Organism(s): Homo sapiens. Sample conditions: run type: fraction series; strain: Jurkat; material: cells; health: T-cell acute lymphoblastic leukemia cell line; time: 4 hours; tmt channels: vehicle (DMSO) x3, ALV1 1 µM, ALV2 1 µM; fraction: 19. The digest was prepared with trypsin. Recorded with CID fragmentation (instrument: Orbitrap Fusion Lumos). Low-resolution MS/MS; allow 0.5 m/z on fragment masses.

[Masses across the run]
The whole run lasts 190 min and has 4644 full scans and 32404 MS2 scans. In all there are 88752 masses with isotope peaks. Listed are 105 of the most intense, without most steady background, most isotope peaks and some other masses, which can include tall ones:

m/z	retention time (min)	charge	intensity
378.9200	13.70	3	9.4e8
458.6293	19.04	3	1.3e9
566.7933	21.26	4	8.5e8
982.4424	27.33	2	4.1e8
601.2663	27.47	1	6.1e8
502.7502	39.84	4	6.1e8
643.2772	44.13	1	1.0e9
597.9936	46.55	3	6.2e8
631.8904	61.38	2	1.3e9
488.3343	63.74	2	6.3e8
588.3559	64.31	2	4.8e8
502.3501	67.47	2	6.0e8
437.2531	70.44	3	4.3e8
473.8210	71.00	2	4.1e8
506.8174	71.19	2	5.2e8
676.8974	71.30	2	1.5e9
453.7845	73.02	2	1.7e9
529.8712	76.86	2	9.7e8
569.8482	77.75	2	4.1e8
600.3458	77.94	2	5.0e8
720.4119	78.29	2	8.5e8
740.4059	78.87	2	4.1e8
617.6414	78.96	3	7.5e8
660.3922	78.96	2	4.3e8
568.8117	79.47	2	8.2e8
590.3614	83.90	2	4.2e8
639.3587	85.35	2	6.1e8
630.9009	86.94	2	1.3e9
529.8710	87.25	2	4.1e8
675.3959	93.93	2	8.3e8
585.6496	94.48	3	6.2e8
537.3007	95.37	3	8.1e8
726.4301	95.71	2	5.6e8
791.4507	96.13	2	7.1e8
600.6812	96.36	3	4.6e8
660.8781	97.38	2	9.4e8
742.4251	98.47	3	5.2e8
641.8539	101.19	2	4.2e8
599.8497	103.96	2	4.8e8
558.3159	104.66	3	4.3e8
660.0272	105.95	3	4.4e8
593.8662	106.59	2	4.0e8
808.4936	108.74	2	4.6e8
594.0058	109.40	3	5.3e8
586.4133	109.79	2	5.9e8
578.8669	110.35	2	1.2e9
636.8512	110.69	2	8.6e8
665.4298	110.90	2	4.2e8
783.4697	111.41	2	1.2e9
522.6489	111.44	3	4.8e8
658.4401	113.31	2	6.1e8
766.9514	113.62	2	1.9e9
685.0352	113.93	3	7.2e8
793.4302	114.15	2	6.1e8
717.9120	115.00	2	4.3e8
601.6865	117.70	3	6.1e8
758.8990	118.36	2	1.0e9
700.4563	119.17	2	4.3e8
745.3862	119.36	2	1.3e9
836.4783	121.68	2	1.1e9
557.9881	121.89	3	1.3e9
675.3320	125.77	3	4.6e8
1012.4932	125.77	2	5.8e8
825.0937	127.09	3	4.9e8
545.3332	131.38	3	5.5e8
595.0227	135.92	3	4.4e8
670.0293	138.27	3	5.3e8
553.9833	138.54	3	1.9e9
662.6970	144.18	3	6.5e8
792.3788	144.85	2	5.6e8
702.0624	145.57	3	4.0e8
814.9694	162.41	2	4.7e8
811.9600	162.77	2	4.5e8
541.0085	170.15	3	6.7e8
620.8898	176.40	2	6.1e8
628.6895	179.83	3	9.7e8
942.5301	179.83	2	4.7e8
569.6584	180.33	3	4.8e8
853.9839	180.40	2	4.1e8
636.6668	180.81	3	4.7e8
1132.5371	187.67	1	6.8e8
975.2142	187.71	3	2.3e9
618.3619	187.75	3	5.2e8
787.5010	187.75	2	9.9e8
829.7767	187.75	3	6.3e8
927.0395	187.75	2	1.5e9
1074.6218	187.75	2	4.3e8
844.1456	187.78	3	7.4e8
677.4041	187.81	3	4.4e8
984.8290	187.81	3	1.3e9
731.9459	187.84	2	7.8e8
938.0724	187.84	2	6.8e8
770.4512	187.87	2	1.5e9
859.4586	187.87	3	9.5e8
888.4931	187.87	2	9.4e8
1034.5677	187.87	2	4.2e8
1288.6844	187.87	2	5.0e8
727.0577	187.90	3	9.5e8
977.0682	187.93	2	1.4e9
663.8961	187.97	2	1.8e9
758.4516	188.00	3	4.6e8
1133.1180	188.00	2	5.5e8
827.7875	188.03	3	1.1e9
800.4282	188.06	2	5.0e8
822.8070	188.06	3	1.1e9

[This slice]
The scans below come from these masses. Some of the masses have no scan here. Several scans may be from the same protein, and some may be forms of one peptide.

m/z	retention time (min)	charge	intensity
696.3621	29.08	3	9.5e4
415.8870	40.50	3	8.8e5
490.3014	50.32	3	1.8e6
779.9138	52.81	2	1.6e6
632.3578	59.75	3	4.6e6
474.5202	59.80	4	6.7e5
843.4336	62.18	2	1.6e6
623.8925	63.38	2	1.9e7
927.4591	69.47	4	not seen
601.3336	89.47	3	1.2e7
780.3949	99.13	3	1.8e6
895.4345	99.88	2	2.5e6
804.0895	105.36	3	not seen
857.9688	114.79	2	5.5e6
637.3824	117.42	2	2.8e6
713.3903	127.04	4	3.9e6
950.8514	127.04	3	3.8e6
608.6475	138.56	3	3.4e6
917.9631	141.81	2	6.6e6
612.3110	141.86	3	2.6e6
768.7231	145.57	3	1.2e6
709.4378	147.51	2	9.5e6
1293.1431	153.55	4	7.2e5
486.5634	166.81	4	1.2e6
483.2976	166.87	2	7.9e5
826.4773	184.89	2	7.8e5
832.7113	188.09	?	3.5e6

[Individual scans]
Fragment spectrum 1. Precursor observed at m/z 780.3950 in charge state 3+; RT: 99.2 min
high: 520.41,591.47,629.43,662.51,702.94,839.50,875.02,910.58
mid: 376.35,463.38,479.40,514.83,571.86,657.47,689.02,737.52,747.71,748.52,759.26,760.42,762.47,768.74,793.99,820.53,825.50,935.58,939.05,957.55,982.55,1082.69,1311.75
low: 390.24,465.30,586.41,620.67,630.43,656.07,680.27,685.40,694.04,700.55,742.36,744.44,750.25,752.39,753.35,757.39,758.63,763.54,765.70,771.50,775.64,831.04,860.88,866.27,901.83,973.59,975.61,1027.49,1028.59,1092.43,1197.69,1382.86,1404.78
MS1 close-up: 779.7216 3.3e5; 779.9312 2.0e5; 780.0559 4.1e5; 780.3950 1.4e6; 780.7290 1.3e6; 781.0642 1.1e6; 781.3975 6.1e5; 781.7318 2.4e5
Annotated peaks: y1 = 376.35; y2 = 463.38; y3 = 520.41; y4 = 591.47; y5 = 662.51; y6 = 775.64; y7 = 935.58; y8 = 1082.69; y9 = 1197.69; y10 = 1311.75; y11 = 1382.86; y16^2 = 975.61; b1 = 390.24; b3 = 586.41; b4 = 657.47; b5 = 820.53; b6 = 957.55; b6^2 = 479.40; b7 = 1028.59; b7^2 = 514.83; b8^2 = 571.86; b9^2 = 629.43; b10 = 1404.78; b10^2 = 702.94; b12^2 = 839.50; b13^2 = 875.02; b14^2 = 910.58; b15^2 = 939.05; b16^2 = 982.55; y6-17 = 758.63; b10-18^2 = 694.04; b16-18^2 = 973.59
Putative peptide: [+229.1629]-C[+57.0215]PVAYHANDFC[+57.0215]LAAGSK[+229.1629] - 99%
Protein: Histone-lysine N-methyltransferase, H3 lysine-36 specific (NSD1, Q96L73)

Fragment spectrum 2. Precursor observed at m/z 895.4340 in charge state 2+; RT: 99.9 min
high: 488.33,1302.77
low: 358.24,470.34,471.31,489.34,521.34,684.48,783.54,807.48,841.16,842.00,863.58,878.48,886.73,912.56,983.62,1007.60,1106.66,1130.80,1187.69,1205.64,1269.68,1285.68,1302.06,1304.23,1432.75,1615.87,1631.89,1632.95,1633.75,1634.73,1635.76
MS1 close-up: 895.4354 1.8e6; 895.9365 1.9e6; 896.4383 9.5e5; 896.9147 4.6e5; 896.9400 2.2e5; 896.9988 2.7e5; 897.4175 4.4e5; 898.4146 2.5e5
Annotated peaks: y4 = 488.33; y7 = 807.48; y8 = 878.48; y9 = 1007.60; y10 = 1106.66; y11 = 1269.68; y12 = 1432.75; b1 = 358.24; b2 = 521.34; b3 = 684.48; b4 = 783.54; b5 = 912.56; b6 = 983.62; b7 = 1130.80; b8 = 1187.69; b9 = 1302.77; b12 = 1615.87; y4-18 = 470.34; b9-17 = 1285.68; p-18^2 = 886.73; y4+i = 489.34
Putative peptide: [+229.1629]-QYYVEAFGDPSER - 99%
Protein: Histone-lysine N-methyltransferase, H3 lysine-36 specific (NSD1, Q96L73)

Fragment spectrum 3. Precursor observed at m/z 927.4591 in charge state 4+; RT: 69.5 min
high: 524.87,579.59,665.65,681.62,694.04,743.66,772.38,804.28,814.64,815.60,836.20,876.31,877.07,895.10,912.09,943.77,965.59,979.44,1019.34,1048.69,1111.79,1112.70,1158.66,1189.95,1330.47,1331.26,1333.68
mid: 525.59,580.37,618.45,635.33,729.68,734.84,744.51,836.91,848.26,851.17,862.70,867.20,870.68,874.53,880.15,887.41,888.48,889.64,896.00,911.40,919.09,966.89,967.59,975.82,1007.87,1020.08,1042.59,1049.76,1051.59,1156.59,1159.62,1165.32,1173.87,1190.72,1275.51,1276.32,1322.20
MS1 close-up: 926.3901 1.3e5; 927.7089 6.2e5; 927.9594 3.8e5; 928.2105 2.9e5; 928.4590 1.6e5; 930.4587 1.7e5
Annotated peaks: y3 = 618.45; y5 = 814.64; y7 = 1048.69; y10^2 = 681.62; y17^2 = 975.82; y18^2 = 1019.34; y20^2 = 1111.79; y22^2 = 1189.95; y24^2 = 1275.51; b5 = 635.33; b6 = 772.38; b7 = 887.41; b10 = 1158.66; b12^2 = 665.65; b13^2 = 694.04; b14^2 = 743.66; b16^2 = 836.20; b18^2 = 943.77; b20^2 = 1007.87; b24^2 = 1173.87; b27^2 = 1330.47; y28^3 or b19^2 = 979.44; y5+i = 815.60; y7+i = 1049.76; b10+i = 1159.62
Putative peptide: [+229.1629]-GSGFGHN[+0.9840]GVDGNGVGQSQAGSGSTPSEPHPVLEK[+229.1629] - 70%; or [+229.1629]-GSGFGHNGVDGN[+0.9840]GVGQSQAGSGSTPSEPHPVLEK[+229.1629] - 25%
The doubt is over which residue is modified.
Protein: YTH domain-containing family protein 2 (YTHDF2, Q9Y5A9)

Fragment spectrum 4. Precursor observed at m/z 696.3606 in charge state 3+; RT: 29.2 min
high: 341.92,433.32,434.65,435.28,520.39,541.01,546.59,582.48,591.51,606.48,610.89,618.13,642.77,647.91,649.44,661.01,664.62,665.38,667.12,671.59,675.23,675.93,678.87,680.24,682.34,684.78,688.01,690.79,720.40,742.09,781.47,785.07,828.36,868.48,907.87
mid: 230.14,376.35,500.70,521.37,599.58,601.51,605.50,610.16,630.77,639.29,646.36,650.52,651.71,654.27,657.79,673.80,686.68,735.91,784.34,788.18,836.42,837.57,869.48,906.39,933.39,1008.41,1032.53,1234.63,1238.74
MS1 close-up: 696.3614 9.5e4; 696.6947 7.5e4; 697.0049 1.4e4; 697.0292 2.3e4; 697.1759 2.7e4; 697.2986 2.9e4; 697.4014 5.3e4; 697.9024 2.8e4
Annotated peaks: y1 = 376.35; y2 = 433.32; y3 = 520.39; y4 = 649.44; y5 = 720.40; y7 = 906.39; y10^2 = 610.16; y14^2 = 836.42; b4 = 682.34; b4^2 = 341.92; b5 = 781.47; b6 = 868.48; b8^2 = 541.01; b9^2 = 591.51; b11^2 = 684.78; b13^2 = 784.34; b14^2 = 828.36; y10-18^2 = 601.51; b10-18 = 1234.63; y3+i = 521.37; y4+i = 650.52; b6+i = 869.48
Putative peptide: [+229.1629]-SVEHVSPDTADAESGK[+229.1629] - 99%
Protein: RB1-inducible coiled-coil protein 1 (RB1CC1, Q8TDY2)

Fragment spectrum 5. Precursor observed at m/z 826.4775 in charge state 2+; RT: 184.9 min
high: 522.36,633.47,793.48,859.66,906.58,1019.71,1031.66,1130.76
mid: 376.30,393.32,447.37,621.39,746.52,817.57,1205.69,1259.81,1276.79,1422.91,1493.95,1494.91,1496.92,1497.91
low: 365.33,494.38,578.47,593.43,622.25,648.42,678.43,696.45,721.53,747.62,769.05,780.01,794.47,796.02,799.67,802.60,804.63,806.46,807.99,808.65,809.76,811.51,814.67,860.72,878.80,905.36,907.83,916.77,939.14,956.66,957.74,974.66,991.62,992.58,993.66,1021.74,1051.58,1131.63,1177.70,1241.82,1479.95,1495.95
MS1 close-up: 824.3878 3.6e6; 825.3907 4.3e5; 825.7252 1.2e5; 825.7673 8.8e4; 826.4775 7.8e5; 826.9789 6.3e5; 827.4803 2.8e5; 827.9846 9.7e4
Annotated peaks: y1 = 376.30; y2 = 447.37; y3 = 633.47; y4 = 746.52; y5 = 859.66; y6 = 974.66; y7 = 1031.66; y8 = 1130.76; y9 = 1259.81; b1 = 393.32; b2 = 522.36; b3 = 621.39; b4 = 678.43; b5 = 793.48; b6 = 906.58; b7 = 1019.71; b8 = 1205.69; b9 = 1276.79; y6-18 = 956.66; y9-18 = 1241.82; a1 = 365.33; a2 = 494.38; a3 = 593.43; a7 = 991.62; a8 = 1177.70; p-18^2 = 817.57; b3+i = 622.25; y4+i = 747.62; b5+i = 794.47; y5+i = 860.72; y6-18+i = 957.74; y8+i = 1131.63
Putative peptide: [+229.1629]-YEVGDLIWAK[+229.1629] - 99%
Protein: Histone-lysine N-methyltransferase, H3 lysine-36 specific (NSD1, Q96L73)

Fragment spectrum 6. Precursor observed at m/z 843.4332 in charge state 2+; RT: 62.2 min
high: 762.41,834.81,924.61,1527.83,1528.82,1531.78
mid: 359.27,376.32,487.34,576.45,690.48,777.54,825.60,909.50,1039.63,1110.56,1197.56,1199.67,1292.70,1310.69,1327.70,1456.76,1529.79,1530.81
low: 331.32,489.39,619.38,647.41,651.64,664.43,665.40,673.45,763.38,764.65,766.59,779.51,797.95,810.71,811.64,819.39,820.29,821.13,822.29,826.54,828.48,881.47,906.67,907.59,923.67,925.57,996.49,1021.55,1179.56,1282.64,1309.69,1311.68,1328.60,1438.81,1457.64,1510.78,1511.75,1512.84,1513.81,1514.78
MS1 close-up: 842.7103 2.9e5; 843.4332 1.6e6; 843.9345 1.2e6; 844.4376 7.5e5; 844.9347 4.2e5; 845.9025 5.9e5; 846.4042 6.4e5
Annotated peaks: y1 = 376.32; y2 = 489.39; y3 = 576.45; y4 = 690.48; y5 = 777.54; y6 = 924.61; y7 = 1039.63; y8 = 1199.67; y9 = 1327.70; y9^2 = 664.43; b1 = 359.27; b2 = 487.34; b3 = 647.41; b4 = 762.41; b5 = 909.50; b6 = 996.49; b7 = 1110.56; b8 = 1197.56; b9 = 1310.69; y4-17 = 673.45; y6-18 = 906.67; y6-17 = 907.59; y7-18 = 1021.55; y9-18 = 1309.69; b8-18 = 1179.56; b9-18 = 1292.70; a1 = 331.32; a3 = 619.38; a5 = 881.47; a9 = 1282.64; p-18^2 = 834.81; b4+i = 763.38; y6+i = 925.57; b9+i = 1311.68; y9+i = 1328.60
Putative peptide: [+229.1629]-EQC[+57.0215]DFSNSLK[+229.1629] - 99%
Protein: RB1-inducible coiled-coil protein 1 (RB1CC1, Q8TDY2)

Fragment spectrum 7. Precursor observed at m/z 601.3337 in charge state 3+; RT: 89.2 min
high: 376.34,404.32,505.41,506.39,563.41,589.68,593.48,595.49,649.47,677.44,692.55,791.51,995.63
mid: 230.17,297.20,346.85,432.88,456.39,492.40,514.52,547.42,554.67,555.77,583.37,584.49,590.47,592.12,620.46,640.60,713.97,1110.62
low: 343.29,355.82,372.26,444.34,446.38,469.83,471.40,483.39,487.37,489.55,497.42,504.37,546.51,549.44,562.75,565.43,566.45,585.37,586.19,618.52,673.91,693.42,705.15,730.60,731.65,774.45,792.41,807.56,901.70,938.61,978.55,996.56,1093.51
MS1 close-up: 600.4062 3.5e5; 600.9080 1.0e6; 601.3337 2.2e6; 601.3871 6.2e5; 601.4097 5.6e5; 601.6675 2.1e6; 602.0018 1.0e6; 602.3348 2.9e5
Annotated peaks: y1 = 376.34; y2 = 505.41; y3 = 620.46; y4 = 677.44; y5 = 791.51; y6 = 938.61; y6^2 = 469.83; y7 = 995.63; y8 = 1110.62; y10^2 = 673.91; y11^2 = 730.60; b1 = 343.29; b2 = 456.39; b3 = 593.48; b3^2 = 297.20; b4 = 692.55; b4^2 = 346.85; b5 = 807.56; b5^2 = 404.32; b6^2 = 432.88; b8^2 = 563.41; b9^2 = 592.12; b10^2 = 649.47; b11^2 = 713.97; y5-17 = 774.45; y7-17 = 978.55; b7-18^2 = 497.42; b10-18^2 = 640.60; b11-18^2 = 705.15; a3 = 565.43; p-18^3 = 595.49; b4+i = 693.42; y5+i = 792.41; y7+i = 996.56
Putative peptide: [+229.1629]-ILHVN[+0.9840]GFNGDEK[+229.1629] - 99%
Protein: Isoform 3 of Guanine nucleotide-binding protein G(s) subunit alpha isoforms short (GNAS, P63092-3)

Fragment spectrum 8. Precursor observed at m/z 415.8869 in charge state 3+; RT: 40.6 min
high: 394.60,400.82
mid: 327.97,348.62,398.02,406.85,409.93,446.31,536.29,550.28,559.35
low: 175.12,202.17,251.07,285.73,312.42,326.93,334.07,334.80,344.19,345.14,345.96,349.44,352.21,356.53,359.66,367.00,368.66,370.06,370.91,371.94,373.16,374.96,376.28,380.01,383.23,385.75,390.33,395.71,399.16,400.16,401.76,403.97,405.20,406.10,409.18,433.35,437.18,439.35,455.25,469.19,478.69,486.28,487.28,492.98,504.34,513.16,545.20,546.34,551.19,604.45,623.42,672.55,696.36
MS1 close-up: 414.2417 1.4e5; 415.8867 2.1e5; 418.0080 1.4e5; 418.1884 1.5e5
Annotated peaks: y1 = 175.12; y3 = 437.18; y4 = 550.28; y5^2 = 344.19; y6^2 = 400.82; b2 = 446.31; b3 = 559.35; b4 = 696.36; b4^2 = 348.62; b5^2 = 405.20; b7^2 = 536.29; p-18^3 = 409.93; y4+i = 551.19
Putative peptide: [+229.1629]-SELHLM[+15.9949]DR - 98%
Protein: Leucine-rich PPR motif-containing protein, mitochondrial (LRPPRC, P42704)

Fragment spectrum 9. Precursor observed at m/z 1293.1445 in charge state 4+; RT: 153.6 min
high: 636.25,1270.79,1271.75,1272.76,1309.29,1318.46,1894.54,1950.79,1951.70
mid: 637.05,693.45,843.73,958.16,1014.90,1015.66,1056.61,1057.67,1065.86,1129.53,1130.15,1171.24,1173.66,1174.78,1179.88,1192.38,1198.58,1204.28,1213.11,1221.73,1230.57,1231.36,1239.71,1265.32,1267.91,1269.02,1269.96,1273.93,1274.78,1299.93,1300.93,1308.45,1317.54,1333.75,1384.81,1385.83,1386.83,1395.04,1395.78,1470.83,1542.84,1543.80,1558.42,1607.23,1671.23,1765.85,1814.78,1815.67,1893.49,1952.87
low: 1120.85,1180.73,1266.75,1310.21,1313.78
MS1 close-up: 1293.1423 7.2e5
Annotated peaks: no assignments
Putative peptide: no reliable match

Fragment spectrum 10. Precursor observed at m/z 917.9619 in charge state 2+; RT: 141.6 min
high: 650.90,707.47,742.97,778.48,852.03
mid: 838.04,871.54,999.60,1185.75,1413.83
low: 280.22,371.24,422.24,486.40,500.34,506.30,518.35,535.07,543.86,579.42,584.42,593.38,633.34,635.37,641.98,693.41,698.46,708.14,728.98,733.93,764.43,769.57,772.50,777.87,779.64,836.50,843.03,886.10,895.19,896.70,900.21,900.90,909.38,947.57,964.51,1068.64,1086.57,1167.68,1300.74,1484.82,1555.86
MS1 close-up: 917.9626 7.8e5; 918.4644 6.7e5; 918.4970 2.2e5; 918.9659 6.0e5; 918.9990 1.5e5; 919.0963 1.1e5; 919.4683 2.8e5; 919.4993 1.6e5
Annotated peaks: y2 = 280.22; y4 = 422.24; b3 = 635.37; b4 = 772.50; b5 = 871.54; b6 = 999.60; b7 = 1086.57; b7^2 = 543.86; b8 = 1185.75; b8^2 = 593.38; b9 = 1300.74; b9^2 = 650.90; b10 = 1413.83; b10^2 = 707.47; b11 = 1484.82; b11^2 = 742.97; b12 = 1555.86; b12^2 = 778.48; b13^2 = 852.03; y5-17 = 518.35; b7-18 = 1068.64; b8-18 = 1167.68; b8-18^2 = 584.42; b11-18^2 = 733.93; b12-18^2 = 769.57
Putative peptide: [+229.1629]-FEEHVQSVDIAAFN - 99%
Protein: Elongation factor 1-delta (EEF1D, P29692)

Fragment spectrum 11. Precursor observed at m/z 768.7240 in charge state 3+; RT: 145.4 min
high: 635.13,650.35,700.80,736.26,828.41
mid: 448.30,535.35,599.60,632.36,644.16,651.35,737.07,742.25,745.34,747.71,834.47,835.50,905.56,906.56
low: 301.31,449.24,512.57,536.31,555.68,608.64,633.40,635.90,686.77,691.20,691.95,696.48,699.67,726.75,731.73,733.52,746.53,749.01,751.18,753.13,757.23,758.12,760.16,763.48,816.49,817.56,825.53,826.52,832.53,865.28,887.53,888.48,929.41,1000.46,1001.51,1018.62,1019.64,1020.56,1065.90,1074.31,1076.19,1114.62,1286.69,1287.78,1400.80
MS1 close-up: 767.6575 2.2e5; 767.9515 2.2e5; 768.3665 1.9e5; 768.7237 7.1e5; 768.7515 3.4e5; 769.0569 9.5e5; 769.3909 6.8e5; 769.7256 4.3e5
Annotated peaks: y3 = 448.30; y4 = 535.35; y5 = 650.35; y6 = 763.48; y7 = 834.47; y8 = 905.56; y9 = 1018.62; b1 = 301.31; b5 = 696.48; b6 = 825.53; b8 = 1114.62; b9^2 = 608.64; b10 = 1286.69; b10^2 = 644.16; b11^2 = 700.80; b12^2 = 736.26; b14^2 = 828.41; y5-18 = 632.36; y6-18 = 745.34; y7-18 = 816.49; y8-18 = 887.53; b9-18^2 = 599.60; b10-18^2 = 635.13; y3+i = 449.24; y5+i = 651.35; b6+i = 826.52; y7+i = 835.50; y8+i = 906.56; y9+i = 1019.64
Putative peptide: [+229.1629]-APGQLEC[+57.0215]ETAIAALN[+0.9840]SC[+57.0215]LR - 95%
Protein: Talin-1 (TLN1, Q9Y490)

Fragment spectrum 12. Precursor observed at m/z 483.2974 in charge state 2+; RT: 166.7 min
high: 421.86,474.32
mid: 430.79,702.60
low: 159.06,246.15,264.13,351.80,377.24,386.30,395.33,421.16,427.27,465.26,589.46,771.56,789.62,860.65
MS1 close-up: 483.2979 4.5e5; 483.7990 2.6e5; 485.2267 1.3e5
Annotated peaks: y3 = 264.13; y4 = 377.24; b3 = 589.46; b4 = 702.60; b5 = 789.62; b6 = 860.65; y3-18 = 246.15; b5-18 = 771.56; p-18^2 = 474.32
Putative peptide: [+229.1629]-VFLISAS - 90%; or [+229.1629]-VFLLSAS - 10%
The I/L forms fit the peaks equally well.
Protein: Ran-binding protein 3 (RANBP3, Q9H6Z4) (or a close relative)

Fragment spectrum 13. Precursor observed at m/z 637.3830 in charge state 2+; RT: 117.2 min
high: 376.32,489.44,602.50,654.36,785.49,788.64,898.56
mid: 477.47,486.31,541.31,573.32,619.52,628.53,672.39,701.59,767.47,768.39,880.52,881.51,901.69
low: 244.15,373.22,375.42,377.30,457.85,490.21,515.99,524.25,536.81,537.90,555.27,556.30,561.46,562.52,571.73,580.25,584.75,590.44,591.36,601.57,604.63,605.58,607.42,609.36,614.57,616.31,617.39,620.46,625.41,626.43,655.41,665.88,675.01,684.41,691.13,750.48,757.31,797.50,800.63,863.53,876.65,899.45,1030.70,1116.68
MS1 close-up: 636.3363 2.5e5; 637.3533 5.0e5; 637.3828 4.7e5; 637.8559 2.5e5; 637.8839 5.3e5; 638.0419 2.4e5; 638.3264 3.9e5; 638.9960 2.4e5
Annotated peaks: y1 = 376.32; y2 = 489.44; y3 = 602.50; y4 = 701.59; y5 = 788.64; y6 = 901.69; y7 = 1030.70; y7^2 = 515.99; b2 = 244.15; b3 = 373.22; b4 = 486.31; b5 = 573.32; b6 = 672.39; b7 = 785.49; b8 = 898.56; b5-18 = 555.27; b6-18 = 654.36; b7-18 = 767.47; b7-17 = 768.39; b8-18 = 880.52; p-18^2 = 628.53; y1+i = 377.30; b8+i = 899.45
Putative peptide: NEELSVLLK[+229.1629] - 99%
Protein: Protein CIP2A (CIP2A, Q8TCG1)

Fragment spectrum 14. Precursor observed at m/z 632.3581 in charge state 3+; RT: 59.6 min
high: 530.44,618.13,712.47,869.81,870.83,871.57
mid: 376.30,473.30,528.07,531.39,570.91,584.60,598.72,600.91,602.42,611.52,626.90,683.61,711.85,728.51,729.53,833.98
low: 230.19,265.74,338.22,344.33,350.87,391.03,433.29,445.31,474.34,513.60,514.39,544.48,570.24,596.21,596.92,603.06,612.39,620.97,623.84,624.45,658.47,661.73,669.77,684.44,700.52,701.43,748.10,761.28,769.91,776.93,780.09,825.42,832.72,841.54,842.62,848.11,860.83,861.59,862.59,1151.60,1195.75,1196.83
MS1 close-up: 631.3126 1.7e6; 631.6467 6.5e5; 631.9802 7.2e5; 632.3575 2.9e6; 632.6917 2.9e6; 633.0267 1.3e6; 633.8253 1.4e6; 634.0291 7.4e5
Annotated peaks: y1 = 376.30; y2 = 433.29; y3 = 530.44; y3^2 = 265.74; y5 = 728.51; y6 = 841.54; y9 = 1195.75; y9^2 = 598.72; y11^2 = 711.85; b1 = 344.33; b2 = 473.30; b3 = 544.48; b4 = 700.52; b4^2 = 350.87; b7^2 = 528.07; b8^2 = 584.60; b10^2 = 683.61; a2 = 445.31; b2+i = 474.34; y3+i = 531.39
Putative peptide: [+229.1629]-NEARPPC[+57.0215]LPTPGK[+229.1629] - 99%
Protein: Protein kinase C theta type (PRKCQ, Q04759)

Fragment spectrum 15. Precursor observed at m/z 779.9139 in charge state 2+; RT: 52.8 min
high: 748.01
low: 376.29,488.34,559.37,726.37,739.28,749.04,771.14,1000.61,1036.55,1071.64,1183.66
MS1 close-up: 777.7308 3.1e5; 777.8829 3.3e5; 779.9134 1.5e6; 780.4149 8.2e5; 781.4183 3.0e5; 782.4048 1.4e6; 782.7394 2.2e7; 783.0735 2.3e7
Annotated peaks: y1 = 376.29; b2 = 488.34; b3 = 559.37; b7 = 1036.55; p-18^2 = 771.14
Putative peptide: [+229.1629]-EEAYNSLM[+15.9949]K[+229.1629] - 90%
Protein: Leucine-rich PPR motif-containing protein, mitochondrial (LRPPRC, P42704)

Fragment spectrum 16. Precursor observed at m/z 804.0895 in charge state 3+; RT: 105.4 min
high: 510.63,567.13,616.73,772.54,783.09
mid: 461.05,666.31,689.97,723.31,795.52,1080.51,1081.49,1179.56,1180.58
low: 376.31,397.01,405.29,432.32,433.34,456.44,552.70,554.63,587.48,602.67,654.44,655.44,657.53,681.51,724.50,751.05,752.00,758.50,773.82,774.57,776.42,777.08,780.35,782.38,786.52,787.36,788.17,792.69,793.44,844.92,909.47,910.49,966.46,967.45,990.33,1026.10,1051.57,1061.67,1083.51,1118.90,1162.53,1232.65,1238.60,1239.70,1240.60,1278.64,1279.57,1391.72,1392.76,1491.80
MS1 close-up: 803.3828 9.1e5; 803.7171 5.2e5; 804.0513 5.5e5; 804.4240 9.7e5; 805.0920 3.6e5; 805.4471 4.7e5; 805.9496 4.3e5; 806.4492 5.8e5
Annotated peaks: y4 = 432.32; y6 = 723.31; y8 = 909.47; y9 = 966.46; y10 = 1080.51; y11 = 1179.56; y12 = 1278.64; y13 = 1391.72; b5 = 792.69; b5^2 = 397.01; b6^2 = 461.05; b7^2 = 510.63; b8^2 = 567.13; b9^2 = 616.73; y11-17 = 1162.53; b10^2 or y18^3 = 666.31; y6+i = 724.50; y9+i = 967.45; y10+i = 1081.49; y12+i = 1279.57
Putative peptide: [+229.1629]-IAIQHQVLVVNGGEC[+57.0215]MAADR - 99%
Protein: RB1-inducible coiled-coil protein 1 (RB1CC1, Q8TDY2)

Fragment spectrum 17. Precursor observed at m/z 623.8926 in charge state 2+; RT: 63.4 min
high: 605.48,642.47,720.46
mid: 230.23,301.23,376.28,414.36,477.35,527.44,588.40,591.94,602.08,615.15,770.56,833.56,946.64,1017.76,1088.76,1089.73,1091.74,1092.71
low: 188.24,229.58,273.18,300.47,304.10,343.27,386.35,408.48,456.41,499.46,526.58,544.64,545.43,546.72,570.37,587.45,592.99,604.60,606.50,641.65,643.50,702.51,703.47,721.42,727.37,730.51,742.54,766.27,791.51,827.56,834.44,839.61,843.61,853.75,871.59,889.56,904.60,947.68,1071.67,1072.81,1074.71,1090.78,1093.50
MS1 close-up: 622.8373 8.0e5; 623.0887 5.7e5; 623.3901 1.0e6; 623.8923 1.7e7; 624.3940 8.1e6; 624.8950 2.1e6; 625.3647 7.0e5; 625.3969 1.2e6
Annotated peaks: y1 = 376.28; y2 = 477.35; y3 = 605.48; y4 = 720.46; y5 = 833.56; y6 = 946.64; b1 = 301.23; b2 = 414.36; b3 = 527.44; b4 = 642.47; b5 = 770.56; b6 = 871.59; y3-18 = 587.45; y3-17 = 588.40; y4-18 = 702.51; y5-18^2 = 408.48; a1 = 273.18; a2 = 386.35; a3 = 499.46; p-18^2 = 615.15; y3+i = 606.50; b4+i = 643.50; y4+i = 721.42; y5+i = 834.44; y6+i = 947.68
Putative peptide: [+229.1629]-ALLDQTK[+229.1629] - 99%
Protein: Talin-1 (TLN1, Q9Y490)

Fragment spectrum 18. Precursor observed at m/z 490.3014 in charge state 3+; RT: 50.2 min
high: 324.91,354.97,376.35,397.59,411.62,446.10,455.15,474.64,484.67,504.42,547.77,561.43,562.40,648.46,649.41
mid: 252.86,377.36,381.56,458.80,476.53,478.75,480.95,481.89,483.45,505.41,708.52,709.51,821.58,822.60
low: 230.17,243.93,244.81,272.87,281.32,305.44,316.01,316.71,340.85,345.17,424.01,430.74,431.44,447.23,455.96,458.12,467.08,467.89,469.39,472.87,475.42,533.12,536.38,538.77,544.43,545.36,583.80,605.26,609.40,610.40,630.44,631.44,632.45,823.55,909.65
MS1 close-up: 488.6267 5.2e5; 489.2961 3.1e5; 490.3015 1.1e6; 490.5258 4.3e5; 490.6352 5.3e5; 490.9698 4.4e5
Annotated peaks: y1 = 376.35; y2 = 504.42; y2^2 = 252.86; y3 = 561.43; y3^2 = 281.32; y4 = 648.46; y4^2 = 324.91; y5^2 = 381.56; y6^2 = 430.74; b3 = 609.40; b4 = 708.52; b4^2 = 354.97; b5 = 821.58; b5^2 = 411.62; b6^2 = 455.15; b7^2 = 483.45; b8^2 = 547.77; y3-17 = 544.43; y4-18 = 630.44; y4-17 = 631.44; p-18^3 = 484.67; y1+i = 377.36; y2+i = 505.41; y4-17+i = 632.45
Putative peptide: [+229.1629]-HLEVISGQK[+229.1629] - 99%
Protein: Protein CIP2A (CIP2A, Q8TCG1)

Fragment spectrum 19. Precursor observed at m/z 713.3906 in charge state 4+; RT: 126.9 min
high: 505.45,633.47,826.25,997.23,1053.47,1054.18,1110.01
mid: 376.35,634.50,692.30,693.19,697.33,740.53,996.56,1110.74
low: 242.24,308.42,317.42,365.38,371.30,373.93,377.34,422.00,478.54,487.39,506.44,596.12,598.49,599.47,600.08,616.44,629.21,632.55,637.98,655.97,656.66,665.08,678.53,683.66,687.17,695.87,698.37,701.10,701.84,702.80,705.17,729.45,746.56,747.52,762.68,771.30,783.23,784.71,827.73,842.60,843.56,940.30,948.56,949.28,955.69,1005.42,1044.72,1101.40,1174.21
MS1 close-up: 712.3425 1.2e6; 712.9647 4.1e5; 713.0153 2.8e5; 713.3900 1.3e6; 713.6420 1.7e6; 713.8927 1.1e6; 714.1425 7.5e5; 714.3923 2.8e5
Annotated peaks: y1 = 376.35; y2 = 505.45; y3 = 633.47; y4 = 746.56; y4^2 = 373.93; y12^2 = 827.73; y14^2 = 948.56; b6 = 955.69; b11^2 = 784.71; b16^2 = 1053.47; b17^2 = 1110.01; y2-18 = 487.39; y3-17 = 616.44; y1+i = 377.34; y2+i = 506.44; y3+i = 634.50; y4+i = 747.52
Putative peptide: [+229.1629]-ENQQIINQIQESHAEIIQEK[+229.1629] - 99%
Protein: RB1-inducible coiled-coil protein 1 (RB1CC1, Q8TDY2)

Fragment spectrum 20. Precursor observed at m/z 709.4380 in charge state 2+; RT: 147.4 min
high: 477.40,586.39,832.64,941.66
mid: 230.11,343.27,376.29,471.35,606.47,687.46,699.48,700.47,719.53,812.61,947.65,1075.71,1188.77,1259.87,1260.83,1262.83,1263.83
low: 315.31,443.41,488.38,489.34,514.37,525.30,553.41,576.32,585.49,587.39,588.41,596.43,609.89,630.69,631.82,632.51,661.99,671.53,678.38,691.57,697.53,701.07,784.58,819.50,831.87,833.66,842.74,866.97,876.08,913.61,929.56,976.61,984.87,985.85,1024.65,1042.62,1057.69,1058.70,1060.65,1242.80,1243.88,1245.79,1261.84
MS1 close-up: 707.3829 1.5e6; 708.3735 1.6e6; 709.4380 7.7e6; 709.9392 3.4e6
Annotated peaks: y1 = 376.29; y2 = 477.40; y3 = 606.47; y4 = 719.53; y5 = 832.64; y6 = 947.65; y7 = 1075.71; b1 = 343.27; b2 = 471.35; b3 = 586.39; b4 = 699.48; b5 = 812.61; b6 = 941.66; b7 = 1042.62; y6-18 = 929.56; y7-18 = 1057.69; y7-17 = 1058.70; b7-18 = 1024.65; a1 = 315.31; a2 = 443.41; a4 = 671.53; a5 = 784.58; a6 = 913.61; p-18^2 = 700.47; b3+i = 587.39; y5+i = 833.66
Putative peptide: [+229.1629]-LQDLLETK[+229.1629] - 99%
Protein: Protein CIP2A (CIP2A, Q8TCG1)

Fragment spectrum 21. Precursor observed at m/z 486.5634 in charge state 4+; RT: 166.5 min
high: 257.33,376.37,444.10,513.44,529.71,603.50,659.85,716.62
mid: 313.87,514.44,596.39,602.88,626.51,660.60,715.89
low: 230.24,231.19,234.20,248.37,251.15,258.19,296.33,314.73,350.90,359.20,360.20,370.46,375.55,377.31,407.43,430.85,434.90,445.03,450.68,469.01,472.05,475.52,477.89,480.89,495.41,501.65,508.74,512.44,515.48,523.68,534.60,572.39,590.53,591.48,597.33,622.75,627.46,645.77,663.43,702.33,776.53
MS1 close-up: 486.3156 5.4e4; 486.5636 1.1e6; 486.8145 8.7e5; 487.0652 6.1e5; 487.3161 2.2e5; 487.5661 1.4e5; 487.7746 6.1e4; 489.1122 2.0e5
Annotated peaks: y1 = 376.37; y2 = 513.44; y2^2 = 257.33; y3 = 626.51; y3^2 = 313.87; y4^2 = 370.46; y5^2 = 444.10; b4^2 = 472.05; b5^2 = 529.71; b6^2 = 602.88; b7^2 = 659.85; b8^2 = 715.89; y1+i = 377.31; y2+i = 514.44; y3+i = 627.46
Putative peptide: [+229.1629]-LK[+229.1629]IEDFILHK[+229.1629] - 99%
Protein: Protein kinase C theta type (PRKCQ, Q04759)

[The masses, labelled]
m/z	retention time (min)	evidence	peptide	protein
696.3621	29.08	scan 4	[+229.1629]-SVEHVSPDTADAESGK[+229.1629]	RB1CC1
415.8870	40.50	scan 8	[+229.1629]-SELHLM[+15.9949]DR	LRPPRC
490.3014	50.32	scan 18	[+229.1629]-HLEVISGQK[+229.1629]	CIP2A
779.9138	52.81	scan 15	[+229.1629]-EEAYNSLM[+15.9949]K[+229.1629]	LRPPRC
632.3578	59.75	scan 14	[+229.1629]-NEARPPC[+57.0215]LPTPGK[+229.1629]	PRKCQ
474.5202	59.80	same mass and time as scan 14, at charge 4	[+229.1629]-NEARPPC[+57.0215]LPTPGK[+229.1629]	PRKCQ
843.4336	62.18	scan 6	[+229.1629]-EQC[+57.0215]DFSNSLK[+229.1629]	RB1CC1
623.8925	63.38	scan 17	[+229.1629]-ALLDQTK[+229.1629]	TLN1
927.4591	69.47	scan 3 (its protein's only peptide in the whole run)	[+229.1629]-GSGFGHN[+0.9840]GVDGNGVGQSQAGSGSTPSEPHPVLEK[+229.1629] (site uncertain)	YTHDF2 (rests on one peptide)
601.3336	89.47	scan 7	[+229.1629]-ILHVN[+0.9840]GFNGDEK[+229.1629]	GNAS
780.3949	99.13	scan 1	[+229.1629]-C[+57.0215]PVAYHANDFC[+57.0215]LAAGSK[+229.1629]	NSD1
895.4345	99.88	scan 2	[+229.1629]-QYYVEAFGDPSER	NSD1
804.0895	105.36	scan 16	[+229.1629]-IAIQHQVLVVNGGEC[+57.0215]MAADR	RB1CC1
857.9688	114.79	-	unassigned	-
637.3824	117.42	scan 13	NEELSVLLK[+229.1629]	CIP2A
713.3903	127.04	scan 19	[+229.1629]-ENQQIINQIQESHAEIIQEK[+229.1629]	RB1CC1
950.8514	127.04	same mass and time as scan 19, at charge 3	[+229.1629]-ENQQIINQIQESHAEIIQEK[+229.1629]	RB1CC1
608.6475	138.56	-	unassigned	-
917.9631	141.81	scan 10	[+229.1629]-FEEHVQSVDIAAFN	EEF1D
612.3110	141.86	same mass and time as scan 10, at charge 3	[+229.1629]-FEEHVQSVDIAAFN	EEF1D
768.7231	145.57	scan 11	[+229.1629]-APGQLEC[+57.0215]ETAIAALN[+0.9840]SC[+57.0215]LR	TLN1
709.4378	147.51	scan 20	[+229.1629]-LQDLLETK[+229.1629]	CIP2A
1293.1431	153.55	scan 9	unassigned	-
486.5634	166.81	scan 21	[+229.1629]-LK[+229.1629]IEDFILHK[+229.1629]	PRKCQ
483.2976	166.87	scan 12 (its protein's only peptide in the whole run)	[+229.1629]-VFLISAS	RANBP3 (or a close relative) (rests on one peptide)
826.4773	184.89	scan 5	[+229.1629]-YEVGDLIWAK[+229.1629]	NSD1
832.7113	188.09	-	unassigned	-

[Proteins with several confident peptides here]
- Scans 1, 2 and 5: 3 peptides of Histone-lysine N-methyltransferase, H3 lysine-36 specific (NSD1, Q96L73). These scans cover residues 321-330, 363-375 and 1664-1680 of its 2696 residues.
- Scans 4, 6, 16 and 19: 4 peptides of RB1-inducible coiled-coil protein 1 (RB1CC1, Q8TDY2). These scans cover residues 38-57, 261-276, 829-838 and 1020-1039 of its 1594 residues.
- Scans 8 and 15: 2 peptides of Leucine-rich PPR motif-containing protein, mitochondrial (LRPPRC, P42704). These scans cover residues 296-303 and 1318-1326 of its 1394 residues.
- Scans 11 and 17: 2 peptides of Talin-1 (TLN1, Q9Y490). These scans cover residues 1655-1673 and 1760-1766 of its 2541 residues.
- Scans 13, 18 and 20: 3 peptides of Protein CIP2A (CIP2A, Q8TCG1). These scans cover residues 32-40, 640-647 and 686-694 of its 905 residues.
- Scans 14 and 21: 2 peptides of Protein kinase C theta type (PRKCQ, Q04759). These scans cover residues 326-338 and 375-384 of its 706 residues.